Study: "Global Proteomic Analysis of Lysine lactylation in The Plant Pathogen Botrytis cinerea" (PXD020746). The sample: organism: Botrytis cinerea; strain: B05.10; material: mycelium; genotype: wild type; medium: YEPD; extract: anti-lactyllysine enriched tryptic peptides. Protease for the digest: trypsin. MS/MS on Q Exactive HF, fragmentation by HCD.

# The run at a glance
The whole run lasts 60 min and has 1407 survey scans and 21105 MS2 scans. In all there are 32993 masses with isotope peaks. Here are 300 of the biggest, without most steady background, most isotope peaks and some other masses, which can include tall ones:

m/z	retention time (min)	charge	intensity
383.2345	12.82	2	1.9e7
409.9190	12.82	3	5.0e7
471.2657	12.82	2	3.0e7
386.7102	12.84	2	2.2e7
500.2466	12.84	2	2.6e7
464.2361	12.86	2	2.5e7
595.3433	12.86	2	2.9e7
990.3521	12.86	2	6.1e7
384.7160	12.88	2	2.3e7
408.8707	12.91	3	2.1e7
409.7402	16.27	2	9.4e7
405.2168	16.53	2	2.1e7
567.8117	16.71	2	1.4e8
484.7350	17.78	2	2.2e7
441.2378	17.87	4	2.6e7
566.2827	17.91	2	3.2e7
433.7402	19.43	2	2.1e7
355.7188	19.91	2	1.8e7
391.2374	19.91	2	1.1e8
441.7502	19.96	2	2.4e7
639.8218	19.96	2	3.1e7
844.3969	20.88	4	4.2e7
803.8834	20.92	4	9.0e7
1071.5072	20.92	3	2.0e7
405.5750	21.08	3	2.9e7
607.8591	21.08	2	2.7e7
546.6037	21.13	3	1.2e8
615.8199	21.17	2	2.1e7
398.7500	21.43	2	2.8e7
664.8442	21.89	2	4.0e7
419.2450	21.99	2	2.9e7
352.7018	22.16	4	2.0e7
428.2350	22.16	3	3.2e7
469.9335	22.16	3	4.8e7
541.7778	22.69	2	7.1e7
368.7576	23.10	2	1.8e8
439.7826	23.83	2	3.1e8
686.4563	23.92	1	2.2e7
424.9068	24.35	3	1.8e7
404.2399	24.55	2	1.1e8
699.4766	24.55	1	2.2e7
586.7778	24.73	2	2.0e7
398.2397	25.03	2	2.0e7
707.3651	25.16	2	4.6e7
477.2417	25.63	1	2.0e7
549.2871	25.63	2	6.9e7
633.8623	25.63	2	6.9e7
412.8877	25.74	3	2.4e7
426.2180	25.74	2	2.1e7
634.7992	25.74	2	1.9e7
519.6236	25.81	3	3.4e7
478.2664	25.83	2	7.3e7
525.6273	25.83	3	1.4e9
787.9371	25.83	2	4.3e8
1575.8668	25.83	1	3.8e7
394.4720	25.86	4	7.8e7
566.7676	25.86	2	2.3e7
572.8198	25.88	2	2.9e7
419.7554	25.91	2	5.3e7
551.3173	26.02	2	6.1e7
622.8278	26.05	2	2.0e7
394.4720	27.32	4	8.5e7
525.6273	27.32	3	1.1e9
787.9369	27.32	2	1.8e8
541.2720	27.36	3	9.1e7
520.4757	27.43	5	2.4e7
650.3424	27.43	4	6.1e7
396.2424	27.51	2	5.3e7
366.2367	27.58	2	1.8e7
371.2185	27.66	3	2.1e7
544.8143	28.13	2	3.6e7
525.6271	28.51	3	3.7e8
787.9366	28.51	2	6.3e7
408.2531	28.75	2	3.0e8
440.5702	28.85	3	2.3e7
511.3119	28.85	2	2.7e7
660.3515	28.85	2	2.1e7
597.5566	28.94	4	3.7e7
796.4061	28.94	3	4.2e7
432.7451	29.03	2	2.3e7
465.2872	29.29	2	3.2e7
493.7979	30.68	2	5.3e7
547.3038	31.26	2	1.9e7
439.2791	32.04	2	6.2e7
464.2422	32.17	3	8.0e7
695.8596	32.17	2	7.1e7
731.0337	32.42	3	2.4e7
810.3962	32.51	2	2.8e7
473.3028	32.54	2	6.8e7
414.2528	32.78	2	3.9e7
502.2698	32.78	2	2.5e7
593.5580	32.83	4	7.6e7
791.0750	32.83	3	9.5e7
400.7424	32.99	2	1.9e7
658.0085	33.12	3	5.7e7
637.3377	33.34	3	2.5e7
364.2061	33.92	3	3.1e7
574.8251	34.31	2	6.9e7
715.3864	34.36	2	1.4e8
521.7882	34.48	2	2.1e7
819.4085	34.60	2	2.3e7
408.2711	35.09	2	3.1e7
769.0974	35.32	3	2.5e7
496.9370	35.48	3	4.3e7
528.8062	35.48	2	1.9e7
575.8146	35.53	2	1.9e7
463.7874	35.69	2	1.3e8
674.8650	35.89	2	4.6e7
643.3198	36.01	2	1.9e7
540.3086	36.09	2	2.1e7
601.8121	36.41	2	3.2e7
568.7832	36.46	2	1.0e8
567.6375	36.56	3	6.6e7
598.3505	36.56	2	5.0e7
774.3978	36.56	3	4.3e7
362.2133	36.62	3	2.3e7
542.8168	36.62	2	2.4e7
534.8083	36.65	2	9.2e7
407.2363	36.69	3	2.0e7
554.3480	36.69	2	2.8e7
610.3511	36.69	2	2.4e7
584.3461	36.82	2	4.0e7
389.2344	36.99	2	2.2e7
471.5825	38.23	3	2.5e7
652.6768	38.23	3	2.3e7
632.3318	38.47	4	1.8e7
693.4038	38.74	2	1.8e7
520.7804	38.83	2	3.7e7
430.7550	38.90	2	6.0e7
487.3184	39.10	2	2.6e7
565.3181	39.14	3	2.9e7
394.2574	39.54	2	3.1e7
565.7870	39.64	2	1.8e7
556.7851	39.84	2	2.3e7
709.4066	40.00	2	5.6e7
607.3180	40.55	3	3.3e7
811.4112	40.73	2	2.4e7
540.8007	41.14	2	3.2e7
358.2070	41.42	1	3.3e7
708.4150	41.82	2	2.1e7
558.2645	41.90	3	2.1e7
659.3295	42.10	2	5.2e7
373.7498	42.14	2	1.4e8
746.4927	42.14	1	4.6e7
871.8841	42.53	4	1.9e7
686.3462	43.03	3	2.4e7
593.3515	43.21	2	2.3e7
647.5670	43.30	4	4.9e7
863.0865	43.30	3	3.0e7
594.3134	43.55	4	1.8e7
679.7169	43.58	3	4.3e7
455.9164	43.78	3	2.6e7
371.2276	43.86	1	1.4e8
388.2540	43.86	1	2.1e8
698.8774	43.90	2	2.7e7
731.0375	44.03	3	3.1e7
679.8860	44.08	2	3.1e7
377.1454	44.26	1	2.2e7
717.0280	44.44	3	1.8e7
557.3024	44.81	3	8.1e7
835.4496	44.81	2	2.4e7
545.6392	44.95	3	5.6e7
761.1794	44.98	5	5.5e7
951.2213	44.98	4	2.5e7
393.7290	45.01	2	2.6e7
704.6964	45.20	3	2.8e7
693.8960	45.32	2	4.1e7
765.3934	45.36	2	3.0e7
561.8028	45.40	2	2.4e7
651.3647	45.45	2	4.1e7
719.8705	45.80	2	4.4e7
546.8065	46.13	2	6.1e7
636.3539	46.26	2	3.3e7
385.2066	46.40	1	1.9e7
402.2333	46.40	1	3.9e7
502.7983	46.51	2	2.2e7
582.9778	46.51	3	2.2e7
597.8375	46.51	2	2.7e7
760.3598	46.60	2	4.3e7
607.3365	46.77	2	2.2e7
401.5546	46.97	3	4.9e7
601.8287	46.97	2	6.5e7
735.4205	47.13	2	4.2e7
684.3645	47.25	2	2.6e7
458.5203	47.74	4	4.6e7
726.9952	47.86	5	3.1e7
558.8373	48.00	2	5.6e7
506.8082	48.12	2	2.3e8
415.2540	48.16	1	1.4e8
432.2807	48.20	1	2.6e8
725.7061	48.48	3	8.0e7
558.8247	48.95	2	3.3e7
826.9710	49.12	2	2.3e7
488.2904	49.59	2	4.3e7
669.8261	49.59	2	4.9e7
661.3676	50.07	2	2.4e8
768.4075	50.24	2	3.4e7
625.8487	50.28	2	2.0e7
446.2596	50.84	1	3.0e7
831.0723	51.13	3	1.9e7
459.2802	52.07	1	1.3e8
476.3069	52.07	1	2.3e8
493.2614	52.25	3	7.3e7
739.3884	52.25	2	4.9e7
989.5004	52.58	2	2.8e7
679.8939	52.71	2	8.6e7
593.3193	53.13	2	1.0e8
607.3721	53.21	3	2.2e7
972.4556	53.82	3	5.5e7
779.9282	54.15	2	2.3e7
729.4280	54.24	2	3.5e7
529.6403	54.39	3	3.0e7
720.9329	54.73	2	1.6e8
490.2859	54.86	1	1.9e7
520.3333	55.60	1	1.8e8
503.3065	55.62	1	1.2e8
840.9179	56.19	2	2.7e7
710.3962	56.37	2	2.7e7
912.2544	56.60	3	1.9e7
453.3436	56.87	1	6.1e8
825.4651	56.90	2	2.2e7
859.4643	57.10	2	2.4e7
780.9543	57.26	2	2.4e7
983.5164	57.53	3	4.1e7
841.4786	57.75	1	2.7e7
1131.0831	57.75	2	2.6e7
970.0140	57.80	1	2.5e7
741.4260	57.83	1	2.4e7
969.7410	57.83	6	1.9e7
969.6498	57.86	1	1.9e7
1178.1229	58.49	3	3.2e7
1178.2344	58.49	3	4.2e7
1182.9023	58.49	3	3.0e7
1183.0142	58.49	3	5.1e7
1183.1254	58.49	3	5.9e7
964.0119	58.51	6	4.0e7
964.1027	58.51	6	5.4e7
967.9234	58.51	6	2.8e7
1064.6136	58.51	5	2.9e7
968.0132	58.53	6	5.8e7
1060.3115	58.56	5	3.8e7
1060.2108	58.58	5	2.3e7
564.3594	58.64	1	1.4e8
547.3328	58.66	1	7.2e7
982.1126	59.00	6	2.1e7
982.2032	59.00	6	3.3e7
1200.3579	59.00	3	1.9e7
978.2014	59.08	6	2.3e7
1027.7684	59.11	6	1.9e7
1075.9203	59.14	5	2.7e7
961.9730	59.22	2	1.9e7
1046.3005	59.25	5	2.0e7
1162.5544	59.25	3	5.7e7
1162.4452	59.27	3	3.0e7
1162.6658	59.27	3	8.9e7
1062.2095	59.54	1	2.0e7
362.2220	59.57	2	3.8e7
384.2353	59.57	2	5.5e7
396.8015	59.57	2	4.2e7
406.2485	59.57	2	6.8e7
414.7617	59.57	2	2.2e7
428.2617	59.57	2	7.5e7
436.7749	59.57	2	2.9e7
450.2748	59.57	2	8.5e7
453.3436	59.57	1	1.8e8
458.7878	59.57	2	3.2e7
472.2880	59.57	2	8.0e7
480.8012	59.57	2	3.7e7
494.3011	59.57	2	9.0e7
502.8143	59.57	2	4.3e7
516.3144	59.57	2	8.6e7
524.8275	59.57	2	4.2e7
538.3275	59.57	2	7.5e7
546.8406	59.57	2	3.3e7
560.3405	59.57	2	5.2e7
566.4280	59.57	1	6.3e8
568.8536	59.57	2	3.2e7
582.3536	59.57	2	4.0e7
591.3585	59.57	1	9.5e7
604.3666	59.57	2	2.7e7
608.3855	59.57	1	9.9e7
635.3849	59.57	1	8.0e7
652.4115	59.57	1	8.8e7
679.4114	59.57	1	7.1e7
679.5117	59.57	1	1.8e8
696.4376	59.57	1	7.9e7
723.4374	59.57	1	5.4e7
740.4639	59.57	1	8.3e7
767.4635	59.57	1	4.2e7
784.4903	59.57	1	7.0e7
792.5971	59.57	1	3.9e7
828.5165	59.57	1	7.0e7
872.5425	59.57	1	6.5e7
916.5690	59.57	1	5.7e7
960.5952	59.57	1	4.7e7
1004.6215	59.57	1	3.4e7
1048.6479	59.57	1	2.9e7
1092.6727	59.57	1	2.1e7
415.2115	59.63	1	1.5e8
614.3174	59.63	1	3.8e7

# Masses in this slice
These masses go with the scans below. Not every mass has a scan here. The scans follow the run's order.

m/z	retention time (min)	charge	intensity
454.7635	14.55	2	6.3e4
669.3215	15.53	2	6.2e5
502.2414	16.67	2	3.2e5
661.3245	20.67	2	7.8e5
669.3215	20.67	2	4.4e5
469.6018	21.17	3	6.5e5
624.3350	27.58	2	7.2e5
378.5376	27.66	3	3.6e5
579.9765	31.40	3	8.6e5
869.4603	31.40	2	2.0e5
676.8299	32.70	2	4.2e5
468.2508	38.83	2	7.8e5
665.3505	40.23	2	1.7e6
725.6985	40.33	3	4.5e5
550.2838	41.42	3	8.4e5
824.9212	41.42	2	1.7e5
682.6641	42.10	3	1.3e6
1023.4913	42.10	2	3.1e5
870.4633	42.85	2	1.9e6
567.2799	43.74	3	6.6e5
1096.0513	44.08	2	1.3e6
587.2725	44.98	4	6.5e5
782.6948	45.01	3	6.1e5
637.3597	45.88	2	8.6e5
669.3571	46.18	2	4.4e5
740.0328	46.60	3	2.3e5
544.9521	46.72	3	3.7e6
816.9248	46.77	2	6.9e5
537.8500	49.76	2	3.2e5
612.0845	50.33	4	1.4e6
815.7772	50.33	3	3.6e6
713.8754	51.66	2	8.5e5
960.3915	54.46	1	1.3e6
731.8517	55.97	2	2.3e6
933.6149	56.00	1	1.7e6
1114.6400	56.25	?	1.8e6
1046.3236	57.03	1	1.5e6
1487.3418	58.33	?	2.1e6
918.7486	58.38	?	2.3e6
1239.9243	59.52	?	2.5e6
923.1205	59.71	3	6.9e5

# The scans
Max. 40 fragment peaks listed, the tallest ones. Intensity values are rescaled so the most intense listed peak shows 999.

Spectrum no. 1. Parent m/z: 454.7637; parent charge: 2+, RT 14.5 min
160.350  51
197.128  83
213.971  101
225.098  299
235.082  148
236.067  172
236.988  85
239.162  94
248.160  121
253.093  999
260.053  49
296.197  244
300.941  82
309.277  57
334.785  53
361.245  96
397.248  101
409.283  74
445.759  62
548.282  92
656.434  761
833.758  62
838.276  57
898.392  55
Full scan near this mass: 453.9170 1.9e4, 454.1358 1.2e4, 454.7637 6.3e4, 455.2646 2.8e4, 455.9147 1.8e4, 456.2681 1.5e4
Peak assignments: [(248.16, "y2+"), (361.25, "y3+"), (656.43, "y6+"), (397.25, "y7++"), (253.09, "b2+"), (548.28, "b5+"), (235.08, "b2-H2O+"), (225.10, "a2+"), (445.76, "precursor-H2O++"), (197.13, "internal PV"), (296.20, "internal PVV"), (409.28, "internal PVVI")]
Putative peptide: DHPVVITK
Confidence: secure
Lower-ranked matches: n/a

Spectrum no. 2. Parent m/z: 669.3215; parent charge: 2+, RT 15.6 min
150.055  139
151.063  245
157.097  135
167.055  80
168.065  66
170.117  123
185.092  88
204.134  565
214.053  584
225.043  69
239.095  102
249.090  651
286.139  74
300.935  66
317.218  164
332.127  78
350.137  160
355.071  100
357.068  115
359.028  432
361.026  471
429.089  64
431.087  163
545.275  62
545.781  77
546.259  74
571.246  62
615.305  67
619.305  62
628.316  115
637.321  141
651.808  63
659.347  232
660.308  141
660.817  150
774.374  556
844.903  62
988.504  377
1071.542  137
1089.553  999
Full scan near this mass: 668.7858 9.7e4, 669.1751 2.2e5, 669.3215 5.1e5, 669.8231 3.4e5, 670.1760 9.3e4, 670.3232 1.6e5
Peak assignments: [(204.13, "y2+"), (317.22, "y3+"), (659.35, "y6+"), (774.37, "y7+"), (988.50, "y8+"), (1089.55, "y9+"), (545.28, "y9++"), (249.09, "b2+"), (350.14, "b3+"), (1071.54, "y9-H2O+"), (185.09, "b2-CH4SO+"), (286.14, "b3-CH4SO+"), (332.13, "b3-H2O+"), (546.26, "b4-H2O+"), (637.32, "precursor-CH4SO++"), (545.78, "y9++ isotope")]
Putative peptide: TM(ox)TK(hib)DNNNLGK
Confidence: probable
Lower-ranked matches: n/a

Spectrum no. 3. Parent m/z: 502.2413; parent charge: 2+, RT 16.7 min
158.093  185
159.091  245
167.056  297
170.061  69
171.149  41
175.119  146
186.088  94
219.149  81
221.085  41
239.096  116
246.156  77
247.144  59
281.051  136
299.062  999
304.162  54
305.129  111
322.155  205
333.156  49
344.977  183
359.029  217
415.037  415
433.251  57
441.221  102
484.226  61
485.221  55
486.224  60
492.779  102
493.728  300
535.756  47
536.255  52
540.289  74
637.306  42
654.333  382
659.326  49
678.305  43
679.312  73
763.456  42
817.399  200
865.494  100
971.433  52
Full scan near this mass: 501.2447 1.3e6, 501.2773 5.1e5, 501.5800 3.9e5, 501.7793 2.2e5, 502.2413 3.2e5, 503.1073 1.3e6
Peak assignments: [(175.12, "y1+"), (304.16, "y2+"), (441.22, "y3+"), (540.29, "y4+"), (654.33, "y5+"), (817.40, "y6+"), (158.09, "y1-NH3+"), (637.31, "y5-NH3+"), (322.16, "a2+"), (493.73, "precursor-NH3++"), (159.09, "imm W")]
Putative peptide: WYNVHER
Confidence: secure
Lower-ranked matches: n/a

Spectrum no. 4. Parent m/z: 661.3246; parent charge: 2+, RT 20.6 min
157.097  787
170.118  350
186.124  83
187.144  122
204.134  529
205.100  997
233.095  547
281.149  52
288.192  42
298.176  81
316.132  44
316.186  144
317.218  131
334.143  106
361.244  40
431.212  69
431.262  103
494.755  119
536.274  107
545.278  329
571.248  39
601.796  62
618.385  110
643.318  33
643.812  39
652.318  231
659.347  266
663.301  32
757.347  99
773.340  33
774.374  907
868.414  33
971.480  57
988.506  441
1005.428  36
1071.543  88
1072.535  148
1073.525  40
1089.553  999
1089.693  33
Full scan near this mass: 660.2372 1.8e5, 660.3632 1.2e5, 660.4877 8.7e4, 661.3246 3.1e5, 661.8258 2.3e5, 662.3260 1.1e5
Compared with scan 2, the neutral mass is about 15.99 Da lighter. Shared peaks include scan 2's y2+, y3+, y6+, y7+, y8+, y9+ and y9++. Moved by the same mass: scan 2's b2+ to 233.10, b3+ to 334.14.
Peak assignments: [(204.13, "y2+"), (317.22, "y3+"), (431.26, "y4+"), (659.35, "y6+"), (774.37, "y7+"), (988.51, "y8+"), (494.76, "y8++"), (1089.55, "y9+"), (545.28, "y9++"), (233.10, "b2+"), (334.14, "b3+"), (663.30, "b5+"), (1005.43, "b8+"), (186.12, "y2-H2O+"), (757.35, "y7-NH3+"), (971.48, "y8-NH3+"), (1071.54, "y9-H2O+"), (1072.54, "y9-NH3+"), (536.27, "y9-H2O++"), (601.80, "y10-H2O++"), (316.13, "b3-H2O+"), (205.10, "a2+"), (652.32, "precursor-H2O++"), (288.19, "internal TK(hib)-CO"), (298.18, "internal TK(hib)-H2O"), (316.19, "internal TK(hib)"), (431.21, "internal TK(hib)D")]
Putative peptide: TMTK(hib)DNNNLGK
Confidence: probable
Lower-ranked matches: n/a

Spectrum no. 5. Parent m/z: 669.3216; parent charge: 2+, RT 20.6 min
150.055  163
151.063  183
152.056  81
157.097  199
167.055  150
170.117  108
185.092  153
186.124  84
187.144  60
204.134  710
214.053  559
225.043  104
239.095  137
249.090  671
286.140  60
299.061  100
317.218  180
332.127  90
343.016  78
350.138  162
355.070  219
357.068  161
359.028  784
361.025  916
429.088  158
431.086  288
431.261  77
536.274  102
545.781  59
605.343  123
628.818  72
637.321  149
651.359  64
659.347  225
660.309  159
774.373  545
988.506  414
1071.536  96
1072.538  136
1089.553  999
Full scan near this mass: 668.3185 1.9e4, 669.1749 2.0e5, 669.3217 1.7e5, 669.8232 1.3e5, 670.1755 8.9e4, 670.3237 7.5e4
Same precursor as scan 2, but 5 min later. The peaks in common include scan 2's b2+, b3+, y2+, y3+, y6+, y7+, y8+ and y9+.
Peak assignments: [(204.13, "y2+"), (317.22, "y3+"), (431.26, "y4+"), (659.35, "y6+"), (774.37, "y7+"), (988.51, "y8+"), (1089.55, "y9+"), (249.09, "b2+"), (350.14, "b3+"), (186.12, "y2-H2O+"), (1071.54, "y9-H2O+"), (536.27, "y9-H2O++"), (185.09, "b2-CH4SO+"), (286.14, "b3-CH4SO+"), (332.13, "b3-H2O+"), (637.32, "precursor-CH4SO++")]
Putative peptide: TM(ox)TK(hib)DNNNLGK
Confidence: probable
Lower-ranked matches: n/a

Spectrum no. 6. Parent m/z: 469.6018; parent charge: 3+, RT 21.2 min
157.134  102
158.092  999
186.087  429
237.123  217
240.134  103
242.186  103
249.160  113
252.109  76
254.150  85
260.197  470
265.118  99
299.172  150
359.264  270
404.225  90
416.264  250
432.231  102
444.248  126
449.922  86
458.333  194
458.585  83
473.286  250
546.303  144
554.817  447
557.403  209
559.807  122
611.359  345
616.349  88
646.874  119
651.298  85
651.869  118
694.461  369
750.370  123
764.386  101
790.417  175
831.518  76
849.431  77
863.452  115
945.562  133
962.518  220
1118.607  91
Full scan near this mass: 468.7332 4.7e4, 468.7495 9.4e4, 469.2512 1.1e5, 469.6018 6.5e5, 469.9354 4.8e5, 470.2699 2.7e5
Peak assignments: [(260.20, "y2+"), (359.26, "y3+"), (458.33, "y4+"), (557.40, "y5+"), (694.46, "y6+"), (831.52, "y7+"), (416.26, "y7++"), (945.56, "y8+"), (473.29, "y8++"), (554.82, "y9++"), (611.36, "y10++"), (646.87, "y11++"), (186.09, "b2+"), (299.17, "b3+"), (242.19, "y2-H2O+"), (546.30, "y9-NH3++"), (158.09, "a2+"), (252.11, "internal NH")]
Putative peptide: NALYNHHVVVLK
Confidence: secure
Lower-ranked matches: n/a

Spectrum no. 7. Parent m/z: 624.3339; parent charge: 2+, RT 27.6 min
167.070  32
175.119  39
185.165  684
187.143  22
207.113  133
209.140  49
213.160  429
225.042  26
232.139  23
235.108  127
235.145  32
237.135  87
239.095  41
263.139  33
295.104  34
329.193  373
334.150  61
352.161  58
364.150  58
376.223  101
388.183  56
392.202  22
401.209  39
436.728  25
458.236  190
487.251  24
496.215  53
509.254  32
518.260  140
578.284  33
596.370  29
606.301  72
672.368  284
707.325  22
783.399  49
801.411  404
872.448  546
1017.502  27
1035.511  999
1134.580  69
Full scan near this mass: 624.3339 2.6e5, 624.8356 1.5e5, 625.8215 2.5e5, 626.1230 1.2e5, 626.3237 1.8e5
Peak assignments: [(175.12, "y1+"), (232.14, "y2+"), (329.19, "y3+"), (458.24, "y4+"), (672.37, "y5+"), (801.41, "y6+"), (401.21, "y6++"), (872.45, "y7+"), (436.73, "y7++"), (1035.51, "y8+"), (518.26, "y8++"), (1134.58, "y9+"), (213.16, "b2+"), (376.22, "b3+"), (783.40, "y6-H2O+"), (392.20, "y6-H2O++"), (1017.50, "y8-H2O+"), (509.25, "y8-H2O++"), (185.17, "a2+"), (207.11, "internal YA-CO"), (235.11, "internal YA"), (235.15, "internal VY-CO"), (263.14, "internal VY"), (364.15, "internal YAE"), (578.28, "internal YAEK(hib)")]
Putative peptide: IVYAEK(hib)EPGR
Confidence: probable
Lower-ranked matches: n/a

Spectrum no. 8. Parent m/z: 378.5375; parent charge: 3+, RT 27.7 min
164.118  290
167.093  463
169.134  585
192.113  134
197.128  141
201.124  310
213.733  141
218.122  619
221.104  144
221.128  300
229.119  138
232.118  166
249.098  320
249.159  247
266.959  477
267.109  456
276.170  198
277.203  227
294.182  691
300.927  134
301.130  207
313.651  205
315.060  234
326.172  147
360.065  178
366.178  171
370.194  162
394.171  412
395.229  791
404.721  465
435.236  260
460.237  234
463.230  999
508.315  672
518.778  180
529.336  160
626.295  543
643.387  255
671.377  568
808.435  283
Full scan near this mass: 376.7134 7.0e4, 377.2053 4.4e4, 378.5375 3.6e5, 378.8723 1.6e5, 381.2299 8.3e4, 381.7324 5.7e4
Peak assignments: [(294.18, "y2+"), (395.23, "y3+"), (508.32, "y4+"), (671.38, "y5+"), (808.44, "y6+"), (404.72, "y6++"), (518.78, "y8++"), (197.13, "b2+"), (326.17, "b3+"), (463.23, "b4+"), (232.12, "b4++"), (626.30, "b5+"), (313.65, "b5++"), (370.19, "b6++"), (276.17, "y2-H2O+"), (460.24, "y7-H2O++"), (169.13, "a2+"), (435.24, "a4+"), (201.12, "internal VE-CO"), (229.12, "internal VE"), (249.10, "internal EH-H2O"), (267.11, "internal EH"), (301.13, "internal HY"), (366.18, "internal VEH")]
Putative peptide: PVEHYLTFK
Confidence: secure
Lower-ranked matches: n/a

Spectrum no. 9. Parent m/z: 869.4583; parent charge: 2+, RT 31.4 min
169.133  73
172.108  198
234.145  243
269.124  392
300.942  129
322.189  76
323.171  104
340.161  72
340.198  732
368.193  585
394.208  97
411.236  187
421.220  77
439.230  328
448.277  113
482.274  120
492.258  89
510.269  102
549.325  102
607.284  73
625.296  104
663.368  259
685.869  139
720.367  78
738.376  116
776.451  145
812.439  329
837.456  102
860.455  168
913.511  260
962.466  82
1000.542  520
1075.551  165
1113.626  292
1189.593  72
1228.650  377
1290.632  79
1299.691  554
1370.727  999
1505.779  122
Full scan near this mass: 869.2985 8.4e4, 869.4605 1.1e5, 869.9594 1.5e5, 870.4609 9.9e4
Peak assignments: [(234.15, "y2+"), (448.28, "y3+"), (549.33, "y4+"), (663.37, "y5+"), (776.45, "y6+"), (913.51, "y7+"), (1000.54, "y8+"), (1113.63, "y9+"), (1228.65, "y10+"), (1299.69, "y11+"), (1370.73, "y12+"), (685.87, "y12++"), (812.44, "y15++"), (269.12, "b4+"), (368.19, "b5+"), (439.23, "b6+"), (510.27, "b7+"), (625.30, "b8+"), (738.38, "b9+"), (962.47, "b11+"), (1075.55, "b12+"), (1189.59, "b13+"), (1290.63, "b14+"), (421.22, "b6-H2O+"), (492.26, "b7-H2O+"), (607.28, "b8-H2O+"), (720.37, "b9-H2O+"), (340.20, "a5+"), (411.24, "a6+"), (482.27, "a7+"), (860.46, "precursor-H2O++")]
Putative peptide: GGPGVAADISHINTK(hib)SK
Confidence: probable
Lower-ranked matches: n/a

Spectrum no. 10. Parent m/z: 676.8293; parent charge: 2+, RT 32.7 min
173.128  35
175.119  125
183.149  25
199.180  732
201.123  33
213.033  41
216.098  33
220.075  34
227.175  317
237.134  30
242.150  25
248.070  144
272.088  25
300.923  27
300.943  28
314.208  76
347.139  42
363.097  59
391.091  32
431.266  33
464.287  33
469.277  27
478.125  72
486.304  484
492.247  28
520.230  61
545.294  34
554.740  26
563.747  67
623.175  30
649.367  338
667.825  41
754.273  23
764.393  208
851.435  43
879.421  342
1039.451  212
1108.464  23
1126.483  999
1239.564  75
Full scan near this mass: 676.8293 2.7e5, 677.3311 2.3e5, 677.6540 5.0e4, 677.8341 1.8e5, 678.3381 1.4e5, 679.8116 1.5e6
Peak assignments: [(175.12, "y1+"), (486.30, "y3+"), (649.37, "y4+"), (764.39, "y5+"), (879.42, "y6+"), (1039.45, "y7+"), (520.23, "y7++"), (1126.48, "y8+"), (563.75, "y8++"), (1239.56, "y9+"), (227.18, "b2+"), (314.21, "b3+"), (469.28, "y3-NH3+"), (1108.46, "y8-H2O+"), (554.74, "y8-H2O++"), (199.18, "a2+"), (667.83, "precursor-H2O++"), (173.13, "internal LS-CO"), (201.12, "internal LS"), (220.08, "internal SC(cam)-CO"), (248.07, "internal SC(cam)"), (363.10, "internal SC(cam)D"), (391.09, "internal C(cam)DD"), (478.13, "internal SC(cam)DD")]
Putative peptide: LLSC(cam)DDYPK(hib)R
Confidence: probable
Lower-ranked matches: n/a

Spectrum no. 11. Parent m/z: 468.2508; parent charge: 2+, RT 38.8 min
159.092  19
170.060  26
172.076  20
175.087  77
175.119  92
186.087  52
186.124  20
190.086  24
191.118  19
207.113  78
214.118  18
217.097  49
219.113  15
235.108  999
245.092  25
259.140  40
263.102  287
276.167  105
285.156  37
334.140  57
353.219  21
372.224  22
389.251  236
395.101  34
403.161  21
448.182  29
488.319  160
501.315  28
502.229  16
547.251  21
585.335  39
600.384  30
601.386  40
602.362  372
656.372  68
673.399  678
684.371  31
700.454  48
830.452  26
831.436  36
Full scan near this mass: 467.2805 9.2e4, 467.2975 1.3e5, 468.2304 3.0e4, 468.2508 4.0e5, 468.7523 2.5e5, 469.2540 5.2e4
Peak assignments: [(175.12, "y1+"), (276.17, "y2+"), (389.25, "y3+"), (488.32, "y4+"), (602.36, "y5+"), (673.40, "y6+"), (263.10, "b2+"), (334.14, "b3+"), (448.18, "b4+"), (547.25, "b5+"), (259.14, "y2-NH3+"), (372.22, "y3-NH3+"), (585.34, "y5-NH3+"), (656.37, "y6-NH3+"), (245.09, "b2-H2O+"), (235.11, "a2+"), (186.09, "internal AN"), (186.12, "internal NV-CO"), (191.12, "internal FA-CO"), (214.12, "internal NV"), (219.11, "internal FA"), (285.16, "internal ANV")]
Putative peptide: DFANVITR
Confidence: secure
Lower-ranked matches: n/a

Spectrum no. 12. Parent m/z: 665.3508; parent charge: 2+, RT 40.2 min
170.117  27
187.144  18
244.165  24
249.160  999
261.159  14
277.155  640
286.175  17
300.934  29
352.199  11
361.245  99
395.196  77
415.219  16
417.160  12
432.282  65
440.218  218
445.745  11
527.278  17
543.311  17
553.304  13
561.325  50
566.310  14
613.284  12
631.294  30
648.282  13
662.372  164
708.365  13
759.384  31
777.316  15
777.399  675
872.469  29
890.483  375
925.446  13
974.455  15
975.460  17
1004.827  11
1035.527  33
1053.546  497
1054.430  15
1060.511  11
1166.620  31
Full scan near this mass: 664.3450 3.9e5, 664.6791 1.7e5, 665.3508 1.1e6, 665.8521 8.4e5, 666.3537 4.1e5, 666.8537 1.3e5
Peak assignments: [(361.25, "y2+"), (432.28, "y3+"), (561.33, "y4+"), (662.37, "y5+"), (777.40, "y6+"), (890.48, "y7+"), (445.75, "y7++"), (1053.55, "y8+"), (527.28, "y8++"), (277.16, "b2+"), (440.22, "b3+"), (553.30, "b4+"), (543.31, "y4-H2O+"), (759.38, "y6-H2O+"), (872.47, "y7-H2O+"), (1035.53, "y8-H2O+"), (249.16, "a2+"), (286.18, "internal AK(hib)"), (415.22, "internal EAK(hib)"), (417.16, "internal DTEA")]
Putative peptide: YLYLDTEAK(hib)K
Confidence: probable
Lower-ranked matches: n/a

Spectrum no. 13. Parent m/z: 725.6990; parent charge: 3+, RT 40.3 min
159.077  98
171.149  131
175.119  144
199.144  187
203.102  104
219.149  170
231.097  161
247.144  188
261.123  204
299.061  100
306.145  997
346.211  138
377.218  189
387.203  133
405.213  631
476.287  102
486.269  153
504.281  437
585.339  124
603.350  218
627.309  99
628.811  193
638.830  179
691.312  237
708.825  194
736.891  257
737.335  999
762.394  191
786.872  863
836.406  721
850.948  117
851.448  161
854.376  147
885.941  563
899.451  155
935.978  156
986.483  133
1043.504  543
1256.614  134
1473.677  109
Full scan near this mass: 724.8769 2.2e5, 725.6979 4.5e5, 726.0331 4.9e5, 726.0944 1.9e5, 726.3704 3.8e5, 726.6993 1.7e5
Peak assignments: [(175.12, "y1+"), (762.39, "y7+"), (899.45, "y8+"), (986.48, "y9+"), (1043.50, "y10+"), (1256.61, "y13+"), (628.81, "y13++"), (708.83, "y14++"), (1473.68, "y15+"), (737.34, "y15++"), (786.87, "y16++"), (836.41, "y17++"), (885.94, "y18++"), (159.08, "b2+"), (306.15, "b3+"), (405.21, "b4+"), (504.28, "b5+"), (603.35, "b6+"), (387.20, "b4-H2O+"), (486.27, "b5-H2O+"), (585.34, "b6-H2O+"), (377.22, "a4+"), (476.29, "a5+"), (171.15, "internal VV-CO"), (199.14, "internal VV"), (219.15, "internal FV-CO"), (247.14, "internal FV"), (346.21, "internal FVV")]
Putative peptide: SAFVVVVGC(cam)GGVGSHC(cam)TAALAR
Confidence: secure
Lower-ranked matches: n/a

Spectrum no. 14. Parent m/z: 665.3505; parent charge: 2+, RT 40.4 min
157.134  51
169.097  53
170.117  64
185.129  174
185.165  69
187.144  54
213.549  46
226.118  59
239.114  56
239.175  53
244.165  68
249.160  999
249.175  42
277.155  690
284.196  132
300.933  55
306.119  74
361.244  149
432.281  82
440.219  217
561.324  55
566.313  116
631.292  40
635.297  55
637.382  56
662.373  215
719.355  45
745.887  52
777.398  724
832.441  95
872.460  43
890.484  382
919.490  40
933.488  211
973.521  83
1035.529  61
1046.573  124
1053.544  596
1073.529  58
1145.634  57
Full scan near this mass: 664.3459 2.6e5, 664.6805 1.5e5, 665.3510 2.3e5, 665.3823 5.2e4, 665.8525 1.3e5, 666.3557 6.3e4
Same precursor as scan 12 and at about the same time. Shared peaks include that scan's b3+, y2+, y3+, y4+, y5+, y6+, y7+ and y8+.
Peak assignments: [(361.24, "y2+"), (432.28, "y3+"), (561.32, "y4+"), (662.37, "y5+"), (777.40, "y6+"), (890.48, "y7+"), (1053.54, "y8+"), (277.16, "b2+"), (440.22, "b3+"), (1035.53, "y8-H2O+"), (249.16, "a2+")]
Putative peptide: YLYLDTEAK(hib)K
Confidence: uncertain
Lower-ranked matches: YLYLDTEAKK(hib) [outside chance]
Localization is not certain.

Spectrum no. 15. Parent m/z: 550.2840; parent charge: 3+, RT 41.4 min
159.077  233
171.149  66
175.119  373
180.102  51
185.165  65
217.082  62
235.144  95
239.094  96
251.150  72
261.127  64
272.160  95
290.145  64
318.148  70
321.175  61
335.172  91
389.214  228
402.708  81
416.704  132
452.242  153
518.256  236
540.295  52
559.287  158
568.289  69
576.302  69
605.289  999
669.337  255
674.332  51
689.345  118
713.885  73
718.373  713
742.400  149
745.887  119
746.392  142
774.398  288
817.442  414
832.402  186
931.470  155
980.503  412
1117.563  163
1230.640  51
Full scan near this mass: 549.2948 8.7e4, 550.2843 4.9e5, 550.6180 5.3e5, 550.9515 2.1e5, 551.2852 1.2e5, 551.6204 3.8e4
Peak assignments: [(175.12, "y1+"), (290.15, "y2+"), (389.21, "y3+"), (518.26, "y4+"), (605.29, "y5+"), (718.37, "y6+"), (817.44, "y7+"), (980.50, "y8+"), (1117.56, "y9+"), (559.29, "y9++"), (1230.64, "y10+"), (689.35, "y11++"), (745.89, "y12++"), (774.40, "y13++"), (159.08, "b2+"), (272.16, "b3+"), (669.34, "b6+"), (335.17, "b6++"), (832.40, "b7+"), (416.70, "b7++"), (931.47, "b8+"), (713.89, "y12-CH4SO++"), (742.40, "y13-CH4SO++"), (217.08, "internal SE"), (251.15, "internal IH"), (261.13, "internal LM(ox)"), (318.15, "internal GLM(ox)"), (746.39, "y12++ isotope")]
Putative peptide: TGLM(ox)IHYVISEVDR
Confidence: secure
Lower-ranked matches: n/a

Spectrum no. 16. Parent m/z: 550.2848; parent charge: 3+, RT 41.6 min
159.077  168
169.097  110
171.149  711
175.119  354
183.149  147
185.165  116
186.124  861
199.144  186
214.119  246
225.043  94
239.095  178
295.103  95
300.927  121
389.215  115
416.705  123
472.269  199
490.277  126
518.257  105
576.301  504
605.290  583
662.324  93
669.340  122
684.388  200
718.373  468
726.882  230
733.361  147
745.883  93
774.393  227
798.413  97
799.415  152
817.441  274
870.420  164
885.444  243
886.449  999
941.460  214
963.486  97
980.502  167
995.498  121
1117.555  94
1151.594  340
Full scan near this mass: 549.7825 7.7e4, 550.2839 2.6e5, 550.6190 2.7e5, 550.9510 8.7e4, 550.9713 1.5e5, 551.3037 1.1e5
The same precursor as scan 15 and at about the same time. Shared peaks include that scan's y4+, y5+, y6+, y7+, y8+, y9+, y12++ and y13++.
Peak assignments: [(175.12, "y1+"), (389.22, "y3+"), (518.26, "y4+"), (605.29, "y5+"), (718.37, "y6+"), (817.44, "y7+"), (980.50, "y8+"), (1117.56, "y9+"), (745.88, "y12++"), (774.39, "y13++"), (159.08, "b2+"), (669.34, "b6+"), (416.71, "b7++"), (963.49, "y8-NH3+")]
Putative peptide: TGLM(ox)IHYVISEVDR
Confidence: secure
Lower-ranked matches: n/a

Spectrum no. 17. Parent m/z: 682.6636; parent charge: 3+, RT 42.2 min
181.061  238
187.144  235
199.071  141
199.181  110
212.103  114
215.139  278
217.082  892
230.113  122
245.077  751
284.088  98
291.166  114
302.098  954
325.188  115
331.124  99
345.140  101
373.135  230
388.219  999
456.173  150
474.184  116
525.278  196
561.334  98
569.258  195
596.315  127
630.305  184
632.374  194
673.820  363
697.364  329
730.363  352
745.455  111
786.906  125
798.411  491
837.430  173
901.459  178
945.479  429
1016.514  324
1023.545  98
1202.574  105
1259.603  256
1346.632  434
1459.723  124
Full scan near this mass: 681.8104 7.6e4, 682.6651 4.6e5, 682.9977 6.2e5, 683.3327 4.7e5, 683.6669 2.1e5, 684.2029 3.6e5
Peak assignments: [(291.17, "y3+"), (388.22, "y4+"), (525.28, "y5+"), (596.32, "y6+"), (697.36, "y7+"), (798.41, "y8+"), (945.48, "y9+"), (1016.51, "y10+"), (1202.57, "y12+"), (1259.60, "y13+"), (630.31, "y13++"), (1346.63, "y14+"), (673.82, "y14++"), (1459.72, "y15+"), (730.36, "y15++"), (786.91, "y16++"), (837.43, "y17++"), (901.46, "y19++"), (245.08, "b2+"), (302.10, "b3+"), (373.14, "b4+"), (474.18, "b5+"), (284.09, "b3-H2O+"), (456.17, "b5-H2O+"), (569.26, "b6-H2O+"), (217.08, "a2+"), (345.14, "a4+"), (187.14, "internal TL-CO"), (212.10, "internal GAT-H2O"), (215.14, "internal TL"), (230.11, "internal GAT"), (331.12, "internal SGGE")]
Putative peptide: DEGATLLSGGEAFTTAHPSGK
Confidence: secure
Lower-ranked matches: n/a

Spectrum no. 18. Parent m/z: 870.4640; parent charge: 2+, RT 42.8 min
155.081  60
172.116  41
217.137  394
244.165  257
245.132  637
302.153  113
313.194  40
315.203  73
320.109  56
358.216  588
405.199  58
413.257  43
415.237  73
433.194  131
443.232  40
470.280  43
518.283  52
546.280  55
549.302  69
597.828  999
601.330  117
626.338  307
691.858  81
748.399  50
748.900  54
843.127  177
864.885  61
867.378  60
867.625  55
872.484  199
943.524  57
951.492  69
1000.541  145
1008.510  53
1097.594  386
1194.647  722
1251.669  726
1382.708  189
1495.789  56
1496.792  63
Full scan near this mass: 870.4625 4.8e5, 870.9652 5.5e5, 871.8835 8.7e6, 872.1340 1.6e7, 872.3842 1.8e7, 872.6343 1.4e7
Peak assignments: [(244.17, "y2+"), (315.20, "y3+"), (601.33, "y6+"), (872.48, "y8+"), (943.52, "y9+"), (1000.54, "y10+"), (1097.59, "y11+"), (549.30, "y11++"), (1194.65, "y12+"), (597.83, "y12++"), (1251.67, "y13+"), (626.34, "y13++"), (1382.71, "y14+"), (691.86, "y14++"), (1495.79, "y15+"), (748.40, "y15++"), (245.13, "b2+"), (358.22, "b3+"), (546.28, "b5+"), (217.14, "a2+"), (518.28, "a5+"), (155.08, "internal GP"), (302.15, "internal LMG"), (415.24, "internal ILMG"), (748.90, "y15++ isotope"), (1496.79, "y15+ isotope")]
Putative peptide: MILMGPPGAGK(hib)GTQAPK
Confidence: probable
Lower-ranked matches: n/a

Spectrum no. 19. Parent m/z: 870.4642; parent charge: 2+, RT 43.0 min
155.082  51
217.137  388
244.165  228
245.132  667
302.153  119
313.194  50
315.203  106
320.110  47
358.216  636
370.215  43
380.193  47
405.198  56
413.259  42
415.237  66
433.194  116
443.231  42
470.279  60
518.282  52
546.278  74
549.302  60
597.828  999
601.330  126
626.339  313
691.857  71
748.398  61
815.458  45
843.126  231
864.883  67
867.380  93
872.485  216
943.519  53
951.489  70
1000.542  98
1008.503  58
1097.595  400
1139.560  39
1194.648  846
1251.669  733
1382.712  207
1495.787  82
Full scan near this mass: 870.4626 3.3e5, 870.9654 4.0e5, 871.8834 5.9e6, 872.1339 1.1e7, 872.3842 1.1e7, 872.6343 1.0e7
Same precursor as scan 18 and at about the same time. Shared peaks include that scan's y12+, y12++, y13+, y13++, y14+, y14++, y15+ and y15++.
Peak assignments: [(244.17, "y2+"), (315.20, "y3+"), (601.33, "y6+"), (815.46, "y7+"), (872.49, "y8+"), (943.52, "y9+"), (1000.54, "y10+"), (1097.60, "y11+"), (549.30, "y11++"), (1194.65, "y12+"), (597.83, "y12++"), (1251.67, "y13+"), (626.34, "y13++"), (1382.71, "y14+"), (691.86, "y14++"), (1495.79, "y15+"), (748.40, "y15++"), (245.13, "b2+"), (358.22, "b3+"), (546.28, "b5+"), (217.14, "a2+"), (518.28, "a5+"), (155.08, "internal GP"), (302.15, "internal LMG"), (380.19, "internal PPGAG"), (415.24, "internal ILMG")]
Putative peptide: MILMGPPGAGK(hib)GTQAPK
Confidence: probable
Lower-ranked matches: n/a

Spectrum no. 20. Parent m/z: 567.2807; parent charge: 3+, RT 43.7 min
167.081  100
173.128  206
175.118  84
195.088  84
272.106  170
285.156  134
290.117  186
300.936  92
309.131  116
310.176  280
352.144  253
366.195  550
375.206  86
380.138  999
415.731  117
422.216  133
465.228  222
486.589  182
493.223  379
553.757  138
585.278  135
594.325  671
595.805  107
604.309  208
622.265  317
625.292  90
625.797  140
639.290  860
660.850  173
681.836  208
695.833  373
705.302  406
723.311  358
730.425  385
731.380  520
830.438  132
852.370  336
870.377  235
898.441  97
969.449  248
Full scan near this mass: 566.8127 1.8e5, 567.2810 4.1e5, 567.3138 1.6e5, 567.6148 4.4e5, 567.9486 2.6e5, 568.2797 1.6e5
Peak assignments: [(310.18, "y2+"), (594.33, "y5+"), (731.38, "y6+"), (366.20, "y6++"), (415.73, "y7++"), (604.31, "y10++"), (660.85, "y11++"), (486.59, "y12+++"), (380.14, "b3+"), (493.22, "b4+"), (622.27, "b5+"), (723.31, "b6+"), (870.38, "b7+"), (969.45, "b8+"), (553.76, "b9++"), (639.29, "b11++"), (695.83, "b12++"), (705.30, "b6-H2O+"), (852.37, "b7-H2O+"), (352.14, "a3+"), (465.23, "a4+"), (195.09, "internal HG"), (285.16, "internal GNL"), (309.13, "internal HGN"), (422.22, "internal HGNL")]
Putative peptide: (pyro)-QMHIETFVHGNLYK
Confidence: secure
Lower-ranked matches: n/a

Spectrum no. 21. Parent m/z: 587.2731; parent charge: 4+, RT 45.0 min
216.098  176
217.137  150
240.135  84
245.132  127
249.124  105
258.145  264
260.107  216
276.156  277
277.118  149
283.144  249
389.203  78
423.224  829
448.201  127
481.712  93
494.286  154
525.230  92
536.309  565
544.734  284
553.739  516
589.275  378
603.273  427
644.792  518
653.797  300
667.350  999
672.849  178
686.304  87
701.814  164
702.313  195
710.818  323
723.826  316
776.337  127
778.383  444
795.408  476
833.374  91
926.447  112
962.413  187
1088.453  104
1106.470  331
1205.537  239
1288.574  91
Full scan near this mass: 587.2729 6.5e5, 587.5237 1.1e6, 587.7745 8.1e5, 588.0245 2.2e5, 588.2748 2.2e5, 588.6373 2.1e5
Peak assignments: [(276.16, "y2+"), (423.22, "y3+"), (536.31, "y4+"), (667.35, "y5+"), (795.41, "y6+"), (926.45, "y7+"), (448.20, "b3+"), (686.30, "b5+"), (833.37, "b6+"), (962.41, "b7+"), (481.71, "b7++"), (525.23, "b8++"), (1106.47, "b9+"), (553.74, "b9++"), (1205.54, "b10+"), (603.27, "b10++"), (653.80, "b11++"), (710.82, "b12++"), (776.34, "b13++"), (258.15, "y2-H2O+"), (778.38, "y6-NH3+"), (389.20, "y6-H2O++"), (1088.45, "b9-H2O+"), (544.73, "b9-H2O++"), (1288.57, "b11-H2O+"), (644.79, "b11-H2O++"), (701.81, "b12-H2O++"), (283.14, "a2+"), (216.10, "internal TN"), (217.14, "internal MI-CO"), (245.13, "internal MI"), (249.12, "internal FE-CO"), (260.11, "internal MQ"), (277.12, "internal FE"), (702.31, "b12-H2O++ isotope")]
Putative peptide: YFHTHFESGVTNMQMIFEK
Confidence: secure
Lower-ranked matches: n/a

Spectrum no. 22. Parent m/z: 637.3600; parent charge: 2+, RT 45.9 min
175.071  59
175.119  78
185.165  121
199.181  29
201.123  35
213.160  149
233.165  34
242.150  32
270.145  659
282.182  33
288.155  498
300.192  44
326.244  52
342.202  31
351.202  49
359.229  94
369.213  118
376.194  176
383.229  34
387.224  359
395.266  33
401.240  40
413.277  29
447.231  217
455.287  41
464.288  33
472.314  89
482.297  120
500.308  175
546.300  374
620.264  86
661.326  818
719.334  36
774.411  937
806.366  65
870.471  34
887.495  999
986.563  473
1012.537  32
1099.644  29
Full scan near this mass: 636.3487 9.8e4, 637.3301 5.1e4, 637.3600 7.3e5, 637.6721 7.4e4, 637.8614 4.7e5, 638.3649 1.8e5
Peak assignments: [(175.12, "y1+"), (376.19, "y3+"), (447.23, "y4+"), (546.30, "y5+"), (661.33, "y6+"), (774.41, "y7+"), (887.50, "y8+"), (986.56, "y9+"), (1099.64, "y10+"), (175.07, "b2+"), (288.16, "b3+"), (387.22, "b4+"), (500.31, "b5+"), (870.47, "y8-NH3+"), (270.15, "b3-H2O+"), (369.21, "b4-H2O+"), (482.30, "b5-H2O+"), (359.23, "a4+"), (472.31, "a5+"), (185.17, "internal IV-CO"), (201.12, "internal SI"), (213.16, "internal IV"), (282.18, "internal SIV-H2O"), (300.19, "internal SIV"), (326.24, "internal IVL"), (342.20, "internal LID"), (413.28, "internal SIVL")]
Putative peptide: SSIVLIDVASNR
Confidence: secure
Lower-ranked matches: n/a

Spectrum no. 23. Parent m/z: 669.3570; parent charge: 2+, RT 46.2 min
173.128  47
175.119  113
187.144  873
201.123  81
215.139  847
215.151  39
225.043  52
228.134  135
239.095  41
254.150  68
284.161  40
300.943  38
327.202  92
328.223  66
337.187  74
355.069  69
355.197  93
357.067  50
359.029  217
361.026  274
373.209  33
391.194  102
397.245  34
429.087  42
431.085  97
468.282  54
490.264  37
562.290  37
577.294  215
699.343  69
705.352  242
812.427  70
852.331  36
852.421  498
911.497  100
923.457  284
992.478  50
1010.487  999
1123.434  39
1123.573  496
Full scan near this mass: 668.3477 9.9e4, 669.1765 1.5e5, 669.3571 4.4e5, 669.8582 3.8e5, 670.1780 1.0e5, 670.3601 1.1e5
Peak assignments: [(175.12, "y1+"), (391.19, "y3+"), (490.26, "y4+"), (577.29, "y5+"), (705.35, "y6+"), (852.42, "y7+"), (923.46, "y8+"), (1010.49, "y9+"), (1123.57, "y10+"), (562.29, "y10++"), (215.14, "b2+"), (328.22, "b3+"), (992.48, "y9-H2O+"), (397.25, "b4-H2O+"), (468.28, "b5-H2O+"), (187.14, "a2+"), (173.13, "internal IS-CO"), (201.12, "internal IS")]
Putative peptide: TLISAFQSVSER
Confidence: secure
Lower-ranked matches: n/a

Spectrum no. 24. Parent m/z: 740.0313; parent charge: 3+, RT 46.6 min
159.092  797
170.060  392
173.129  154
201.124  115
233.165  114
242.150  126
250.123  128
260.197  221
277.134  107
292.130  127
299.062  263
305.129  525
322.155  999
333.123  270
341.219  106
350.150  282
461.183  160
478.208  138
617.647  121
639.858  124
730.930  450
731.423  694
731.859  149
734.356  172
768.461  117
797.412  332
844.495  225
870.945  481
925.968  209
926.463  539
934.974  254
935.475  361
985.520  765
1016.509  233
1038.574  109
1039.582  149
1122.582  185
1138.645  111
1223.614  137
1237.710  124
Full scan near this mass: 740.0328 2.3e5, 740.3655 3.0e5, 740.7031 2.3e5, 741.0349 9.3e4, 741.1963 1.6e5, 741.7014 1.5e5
Peak assignments: [(260.20, "y2+"), (985.52, "y8+"), (1122.58, "y9+"), (797.41, "y13++"), (870.95, "y14++"), (934.97, "y15++"), (1016.51, "y16++"), (350.15, "b2+"), (478.21, "b3+"), (731.86, "y12-H2O++"), (925.97, "y15-H2O++"), (926.46, "y15-NH3++"), (461.18, "b3-NH3+"), (322.16, "a2+"), (734.36, "precursor-NH3+++"), (242.15, "internal IQ"), (292.13, "internal YQ"), (159.09, "imm W"), (935.48, "y15++ isotope")]
Putative peptide: WYQFIEQTHPEIQEEIK
Confidence: secure
Lower-ranked matches: n/a

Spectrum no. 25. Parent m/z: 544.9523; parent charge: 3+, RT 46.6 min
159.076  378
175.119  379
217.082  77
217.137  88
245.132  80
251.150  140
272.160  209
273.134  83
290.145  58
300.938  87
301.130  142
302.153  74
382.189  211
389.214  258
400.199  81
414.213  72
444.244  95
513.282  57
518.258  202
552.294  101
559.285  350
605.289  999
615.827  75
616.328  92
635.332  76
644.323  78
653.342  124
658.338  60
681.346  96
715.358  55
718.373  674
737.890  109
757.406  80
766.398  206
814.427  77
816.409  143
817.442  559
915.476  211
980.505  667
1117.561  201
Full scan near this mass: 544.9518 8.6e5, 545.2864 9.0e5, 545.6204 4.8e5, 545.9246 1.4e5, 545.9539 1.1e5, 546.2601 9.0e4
Against scan 15, this peptide measures about 16.00 Da lighter. The peaks in common include that scan's y3+, y4+, y5+, y6+, y7+, y8+, y9+ and y9++. Moved by the same mass, divided by the ion's charge: scan 15's b6+ to 653.34, b7+ to 816.41, b8+ to 915.48, y11++ to 681.35, y12++ to 737.89.
Peak assignments: [(175.12, "y1+"), (290.15, "y2+"), (389.21, "y3+"), (518.26, "y4+"), (605.29, "y5+"), (718.37, "y6+"), (817.44, "y7+"), (980.51, "y8+"), (1117.56, "y9+"), (559.29, "y9++"), (615.83, "y10++"), (681.35, "y11++"), (737.89, "y12++"), (766.40, "y13++"), (159.08, "b2+"), (272.16, "b3+"), (653.34, "b6+"), (816.41, "b7+"), (915.48, "b8+"), (635.33, "b6-H2O+"), (217.08, "internal SE"), (217.14, "internal LM-CO"), (245.13, "internal LM"), (251.15, "internal IH"), (273.13, "internal HY-CO"), (301.13, "internal HY"), (302.15, "internal GLM"), (382.19, "internal MIH"), (400.20, "internal HYV"), (414.21, "internal IHY"), (513.28, "internal IHYV"), (616.33, "y10++ isotope")]
Putative peptide: TGLMIHYVISEVDR
Confidence: secure
Lower-ranked matches: n/a

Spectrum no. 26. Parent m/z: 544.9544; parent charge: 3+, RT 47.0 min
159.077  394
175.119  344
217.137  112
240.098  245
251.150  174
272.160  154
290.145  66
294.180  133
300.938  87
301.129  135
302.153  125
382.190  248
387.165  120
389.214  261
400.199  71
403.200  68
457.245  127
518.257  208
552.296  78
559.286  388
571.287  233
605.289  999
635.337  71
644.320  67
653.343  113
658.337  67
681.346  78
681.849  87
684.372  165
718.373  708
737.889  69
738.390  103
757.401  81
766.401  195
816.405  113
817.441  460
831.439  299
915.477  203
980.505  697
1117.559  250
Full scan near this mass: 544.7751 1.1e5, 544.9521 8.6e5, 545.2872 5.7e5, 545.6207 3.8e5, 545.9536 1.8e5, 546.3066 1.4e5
Same precursor as scan 25 and at about the same time. Recurring here: that scan's y6+, y7+, y8+, y9+, y9++, y11++, y12++ and y13++.
Peak assignments: [(175.12, "y1+"), (290.15, "y2+"), (389.21, "y3+"), (518.26, "y4+"), (605.29, "y5+"), (718.37, "y6+"), (817.44, "y7+"), (980.51, "y8+"), (1117.56, "y9+"), (559.29, "y9++"), (681.35, "y11++"), (737.89, "y12++"), (766.40, "y13++"), (159.08, "b2+"), (272.16, "b3+"), (403.20, "b4+"), (653.34, "b6+"), (816.41, "b7+"), (915.48, "b8+"), (757.40, "y13-H2O++"), (635.34, "b6-H2O+"), (251.15, "internal IH"), (301.13, "internal HY"), (302.15, "internal GLM"), (382.19, "internal MIH"), (400.20, "internal HYV"), (681.85, "y11++ isotope"), (738.39, "y12++ isotope")]
Putative peptide: TGLMIHYVISEVDR
Confidence: secure
Lower-ranked matches: n/a

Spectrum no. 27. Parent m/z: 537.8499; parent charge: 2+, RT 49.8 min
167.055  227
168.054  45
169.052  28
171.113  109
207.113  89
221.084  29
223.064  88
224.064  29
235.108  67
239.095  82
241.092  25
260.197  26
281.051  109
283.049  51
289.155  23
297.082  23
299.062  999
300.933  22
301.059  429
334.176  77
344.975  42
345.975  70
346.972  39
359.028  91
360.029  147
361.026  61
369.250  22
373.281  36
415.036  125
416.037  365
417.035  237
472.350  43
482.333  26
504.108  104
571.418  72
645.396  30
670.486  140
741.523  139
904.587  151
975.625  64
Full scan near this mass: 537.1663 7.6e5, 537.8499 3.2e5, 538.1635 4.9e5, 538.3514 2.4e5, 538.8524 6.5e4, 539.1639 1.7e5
Peak assignments: [(260.20, "y2+"), (373.28, "y3+"), (472.35, "y4+"), (571.42, "y5+"), (670.49, "y6+"), (741.52, "y7+"), (904.59, "y8+"), (975.63, "y9+"), (171.11, "b2+"), (334.18, "b3+")]
Putative peptide: VAYAVVVLIK
Confidence: secure
Lower-ranked matches: n/a

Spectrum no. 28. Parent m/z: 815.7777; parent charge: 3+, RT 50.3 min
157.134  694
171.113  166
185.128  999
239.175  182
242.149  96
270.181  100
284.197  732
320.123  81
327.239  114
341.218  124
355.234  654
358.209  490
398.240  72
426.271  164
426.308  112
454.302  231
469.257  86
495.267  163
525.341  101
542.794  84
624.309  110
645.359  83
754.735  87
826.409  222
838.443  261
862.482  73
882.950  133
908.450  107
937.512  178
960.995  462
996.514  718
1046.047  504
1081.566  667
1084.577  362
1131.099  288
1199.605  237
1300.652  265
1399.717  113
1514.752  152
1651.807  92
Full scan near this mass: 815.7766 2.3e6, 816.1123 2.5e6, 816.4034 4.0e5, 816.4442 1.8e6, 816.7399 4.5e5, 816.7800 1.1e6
Peak assignments: [(358.21, "y4+"), (495.27, "y5+"), (624.31, "y6+"), (838.44, "y7+"), (937.51, "y8+"), (469.26, "y8++"), (1084.58, "y9+"), (542.79, "y9++"), (1199.61, "y10+"), (1300.65, "y11+"), (1399.72, "y12+"), (1514.75, "y13+"), (1651.81, "y14+"), (826.41, "y14++"), (882.95, "y15++"), (961.00, "y17++"), (996.51, "y18++"), (1046.05, "y19++"), (1081.57, "y20++"), (1131.10, "y21++"), (185.13, "b2+"), (284.20, "b3+"), (355.23, "b4+"), (454.30, "b5+"), (525.34, "b6+"), (157.13, "a2+"), (327.24, "a4+"), (426.31, "a5+"), (171.11, "internal VA"), (242.15, "internal AVA"), (270.18, "internal VAV"), (341.22, "internal VAVA")]
Putative peptide: ALVAVAGVIHDVTDFVK(hib)EHPGGK
Confidence: probable
Lower-ranked matches: n/a

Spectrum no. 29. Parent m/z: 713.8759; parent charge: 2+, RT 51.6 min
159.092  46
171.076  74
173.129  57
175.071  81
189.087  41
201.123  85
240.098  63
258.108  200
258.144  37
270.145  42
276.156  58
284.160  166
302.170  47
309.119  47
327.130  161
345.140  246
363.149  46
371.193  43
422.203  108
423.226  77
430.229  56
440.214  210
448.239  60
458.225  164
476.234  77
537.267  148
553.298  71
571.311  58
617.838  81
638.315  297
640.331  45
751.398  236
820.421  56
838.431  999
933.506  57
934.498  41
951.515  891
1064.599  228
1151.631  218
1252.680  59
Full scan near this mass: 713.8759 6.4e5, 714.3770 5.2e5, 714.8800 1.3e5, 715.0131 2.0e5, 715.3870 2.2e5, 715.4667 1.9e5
Peak assignments: [(276.16, "y2+"), (423.23, "y3+"), (537.27, "y4+"), (638.32, "y5+"), (751.40, "y6+"), (838.43, "y7+"), (951.52, "y8+"), (1064.60, "y9+"), (1151.63, "y10+"), (1252.68, "y11+"), (175.07, "b2+"), (363.15, "b4+"), (476.23, "b5+"), (258.14, "y2-H2O+"), (820.42, "y7-H2O+"), (933.51, "y8-H2O+"), (617.84, "y11-H2O++"), (258.11, "b3-H2O+"), (345.14, "b4-H2O+"), (458.23, "b5-H2O+"), (571.31, "b6-H2O+"), (448.24, "a5+"), (171.08, "internal ST-H2O"), (173.13, "internal SL-CO"), (189.09, "internal ST"), (201.12, "internal SL"), (284.16, "internal TSL-H2O"), (302.17, "internal TSL")]
Putative peptide: SSTSLLSLTNFEK
Confidence: secure
Lower-ranked matches: n/a

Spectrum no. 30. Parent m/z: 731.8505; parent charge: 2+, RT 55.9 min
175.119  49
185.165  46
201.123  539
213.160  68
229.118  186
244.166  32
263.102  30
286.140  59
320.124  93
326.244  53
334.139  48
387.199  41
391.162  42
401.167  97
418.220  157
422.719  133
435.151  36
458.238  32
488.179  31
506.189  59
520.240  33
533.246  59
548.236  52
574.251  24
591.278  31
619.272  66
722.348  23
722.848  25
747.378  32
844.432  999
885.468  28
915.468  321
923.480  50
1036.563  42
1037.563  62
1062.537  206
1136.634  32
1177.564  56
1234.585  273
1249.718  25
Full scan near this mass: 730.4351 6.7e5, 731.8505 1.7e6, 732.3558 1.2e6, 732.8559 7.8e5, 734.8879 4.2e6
Peak assignments: [(175.12, "y1+"), (418.22, "y3+"), (533.25, "y4+"), (747.38, "y5+"), (844.43, "y6+"), (422.72, "y6++"), (915.47, "y7+"), (458.24, "y7++"), (1062.54, "y8+"), (1177.56, "y9+"), (1234.59, "y10+"), (229.12, "b2+"), (286.14, "b3+"), (401.17, "b4+"), (548.24, "b5+"), (619.27, "b6+"), (201.12, "a2+"), (520.24, "a5+"), (591.28, "a6+"), (722.85, "precursor-H2O++"), (263.10, "internal DF"), (320.12, "internal GDF"), (334.14, "internal DFA"), (391.16, "internal GDFA")]
Putative peptide: DIGDFAPK(hib)DGWR
Confidence: probable
Lower-ranked matches: n/a

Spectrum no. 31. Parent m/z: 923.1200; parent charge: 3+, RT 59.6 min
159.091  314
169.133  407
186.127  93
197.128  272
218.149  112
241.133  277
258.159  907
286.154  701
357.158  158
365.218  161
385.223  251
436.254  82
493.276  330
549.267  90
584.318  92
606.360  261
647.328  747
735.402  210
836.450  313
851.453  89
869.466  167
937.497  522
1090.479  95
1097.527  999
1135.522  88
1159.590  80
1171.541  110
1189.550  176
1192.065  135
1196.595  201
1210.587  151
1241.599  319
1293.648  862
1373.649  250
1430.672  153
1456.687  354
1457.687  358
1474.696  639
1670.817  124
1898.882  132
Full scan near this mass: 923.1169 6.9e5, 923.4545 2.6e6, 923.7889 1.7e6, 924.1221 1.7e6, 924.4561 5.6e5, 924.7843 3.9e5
Peak assignments: [(218.15, "y2+"), (365.22, "y3+"), (436.25, "y4+"), (493.28, "y5+"), (606.36, "y6+"), (735.40, "y7+"), (836.45, "y8+"), (937.50, "y9+"), (1097.53, "y10+"), (549.27, "y10++"), (1196.60, "y11+"), (1293.65, "y12+"), (647.33, "y12++"), (1898.88, "y17+"), (1135.52, "y20++"), (1192.07, "y21++"), (1241.60, "y22++"), (286.15, "b2+"), (385.22, "b3+"), (869.47, "b7+"), (1210.59, "b10+"), (1373.65, "b11+"), (1474.70, "b12+"), (1670.82, "b14+"), (851.45, "b7-H2O+"), (1456.69, "b12-H2O+"), (258.16, "a2+"), (169.13, "internal PV-CO"), (197.13, "internal PV"), (357.16, "internal PVC(cam)"), (159.09, "imm W"), (1457.69, "b12-H2O+ isotope")]
Putative peptide: WVVLFSHPEDYTPVC(cam)TTELGAFAK
Confidence: secure
Lower-ranked matches: n/a

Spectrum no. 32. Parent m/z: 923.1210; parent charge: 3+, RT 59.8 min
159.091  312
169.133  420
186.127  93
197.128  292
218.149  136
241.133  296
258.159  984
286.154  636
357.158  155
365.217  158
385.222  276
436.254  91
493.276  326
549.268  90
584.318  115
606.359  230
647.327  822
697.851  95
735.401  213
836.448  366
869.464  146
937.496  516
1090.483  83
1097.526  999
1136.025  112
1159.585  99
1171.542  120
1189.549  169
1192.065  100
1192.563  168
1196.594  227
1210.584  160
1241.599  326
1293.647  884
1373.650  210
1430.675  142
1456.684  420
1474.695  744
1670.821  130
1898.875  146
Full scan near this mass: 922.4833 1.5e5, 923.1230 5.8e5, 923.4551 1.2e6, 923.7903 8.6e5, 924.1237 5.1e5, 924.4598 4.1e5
Same precursor as scan 31 and at about the same time. Shared peaks include that scan's y10+, y10++, y11+, y12+, y12++, y17+, y21++ and y22++.
Peak assignments: [(218.15, "y2+"), (365.22, "y3+"), (436.25, "y4+"), (493.28, "y5+"), (606.36, "y6+"), (735.40, "y7+"), (836.45, "y8+"), (937.50, "y9+"), (1097.53, "y10+"), (549.27, "y10++"), (1196.59, "y11+"), (1293.65, "y12+"), (647.33, "y12++"), (697.85, "y13++"), (1898.88, "y17+"), (1192.07, "y21++"), (1241.60, "y22++"), (286.15, "b2+"), (385.22, "b3+"), (869.46, "b7+"), (1210.58, "b10+"), (1373.65, "b11+"), (1474.70, "b12+"), (1670.82, "b14+"), (1456.68, "b12-H2O+"), (258.16, "a2+"), (169.13, "internal PV-CO"), (197.13, "internal PV"), (357.16, "internal PVC(cam)"), (159.09, "imm W"), (1192.56, "y21++ isotope")]
Putative peptide: WVVLFSHPEDYTPVC(cam)TTELGAFAK
Confidence: secure
Lower-ranked matches: n/a

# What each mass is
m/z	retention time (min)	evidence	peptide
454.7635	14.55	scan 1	DHPVVITK
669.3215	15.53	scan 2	TM(ox)TK(hib)DNNNLGK
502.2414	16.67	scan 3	WYNVHER
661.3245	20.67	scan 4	TMTK(hib)DNNNLGK
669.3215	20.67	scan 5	TM(ox)TK(hib)DNNNLGK
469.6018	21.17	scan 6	NALYNHHVVVLK
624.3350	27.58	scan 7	IVYAEK(hib)EPGR
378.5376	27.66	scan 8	PVEHYLTFK
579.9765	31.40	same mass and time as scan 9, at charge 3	GGPGVAADISHINTK(hib)SK
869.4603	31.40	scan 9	GGPGVAADISHINTK(hib)SK
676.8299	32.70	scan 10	LLSC(cam)DDYPK(hib)R
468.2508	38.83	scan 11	DFANVITR
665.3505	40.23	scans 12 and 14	YLYLDTEAK(hib)K
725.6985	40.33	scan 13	SAFVVVVGC(cam)GGVGSHC(cam)TAALAR
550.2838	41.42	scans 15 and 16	TGLM(ox)IHYVISEVDR
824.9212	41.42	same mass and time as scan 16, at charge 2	TGLM(ox)IHYVISEVDR
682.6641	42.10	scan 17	DEGATLLSGGEAFTTAHPSGK
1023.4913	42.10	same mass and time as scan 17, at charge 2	DEGATLLSGGEAFTTAHPSGK
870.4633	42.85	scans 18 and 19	MILMGPPGAGK(hib)GTQAPK
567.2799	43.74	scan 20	(pyro)-QMHIETFVHGNLYK
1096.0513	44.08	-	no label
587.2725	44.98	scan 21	YFHTHFESGVTNMQMIFEK
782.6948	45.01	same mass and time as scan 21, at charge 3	YFHTHFESGVTNMQMIFEK
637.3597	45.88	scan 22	SSIVLIDVASNR
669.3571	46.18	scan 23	TLISAFQSVSER
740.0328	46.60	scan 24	WYQFIEQTHPEIQEEIK
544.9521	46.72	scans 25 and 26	TGLMIHYVISEVDR
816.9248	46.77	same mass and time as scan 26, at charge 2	TGLMIHYVISEVDR
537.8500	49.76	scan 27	VAYAVVVLIK
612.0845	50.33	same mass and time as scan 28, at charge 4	ALVAVAGVIHDVTDFVK(hib)EHPGGK
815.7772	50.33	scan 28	ALVAVAGVIHDVTDFVK(hib)EHPGGK
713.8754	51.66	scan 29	SSTSLLSLTNFEK
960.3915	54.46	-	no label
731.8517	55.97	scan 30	DIGDFAPK(hib)DGWR
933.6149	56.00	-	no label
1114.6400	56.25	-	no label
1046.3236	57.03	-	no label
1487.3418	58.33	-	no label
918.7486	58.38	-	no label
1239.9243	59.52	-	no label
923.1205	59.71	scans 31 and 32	WVVLFSHPEDYTPVC(cam)TTELGAFAK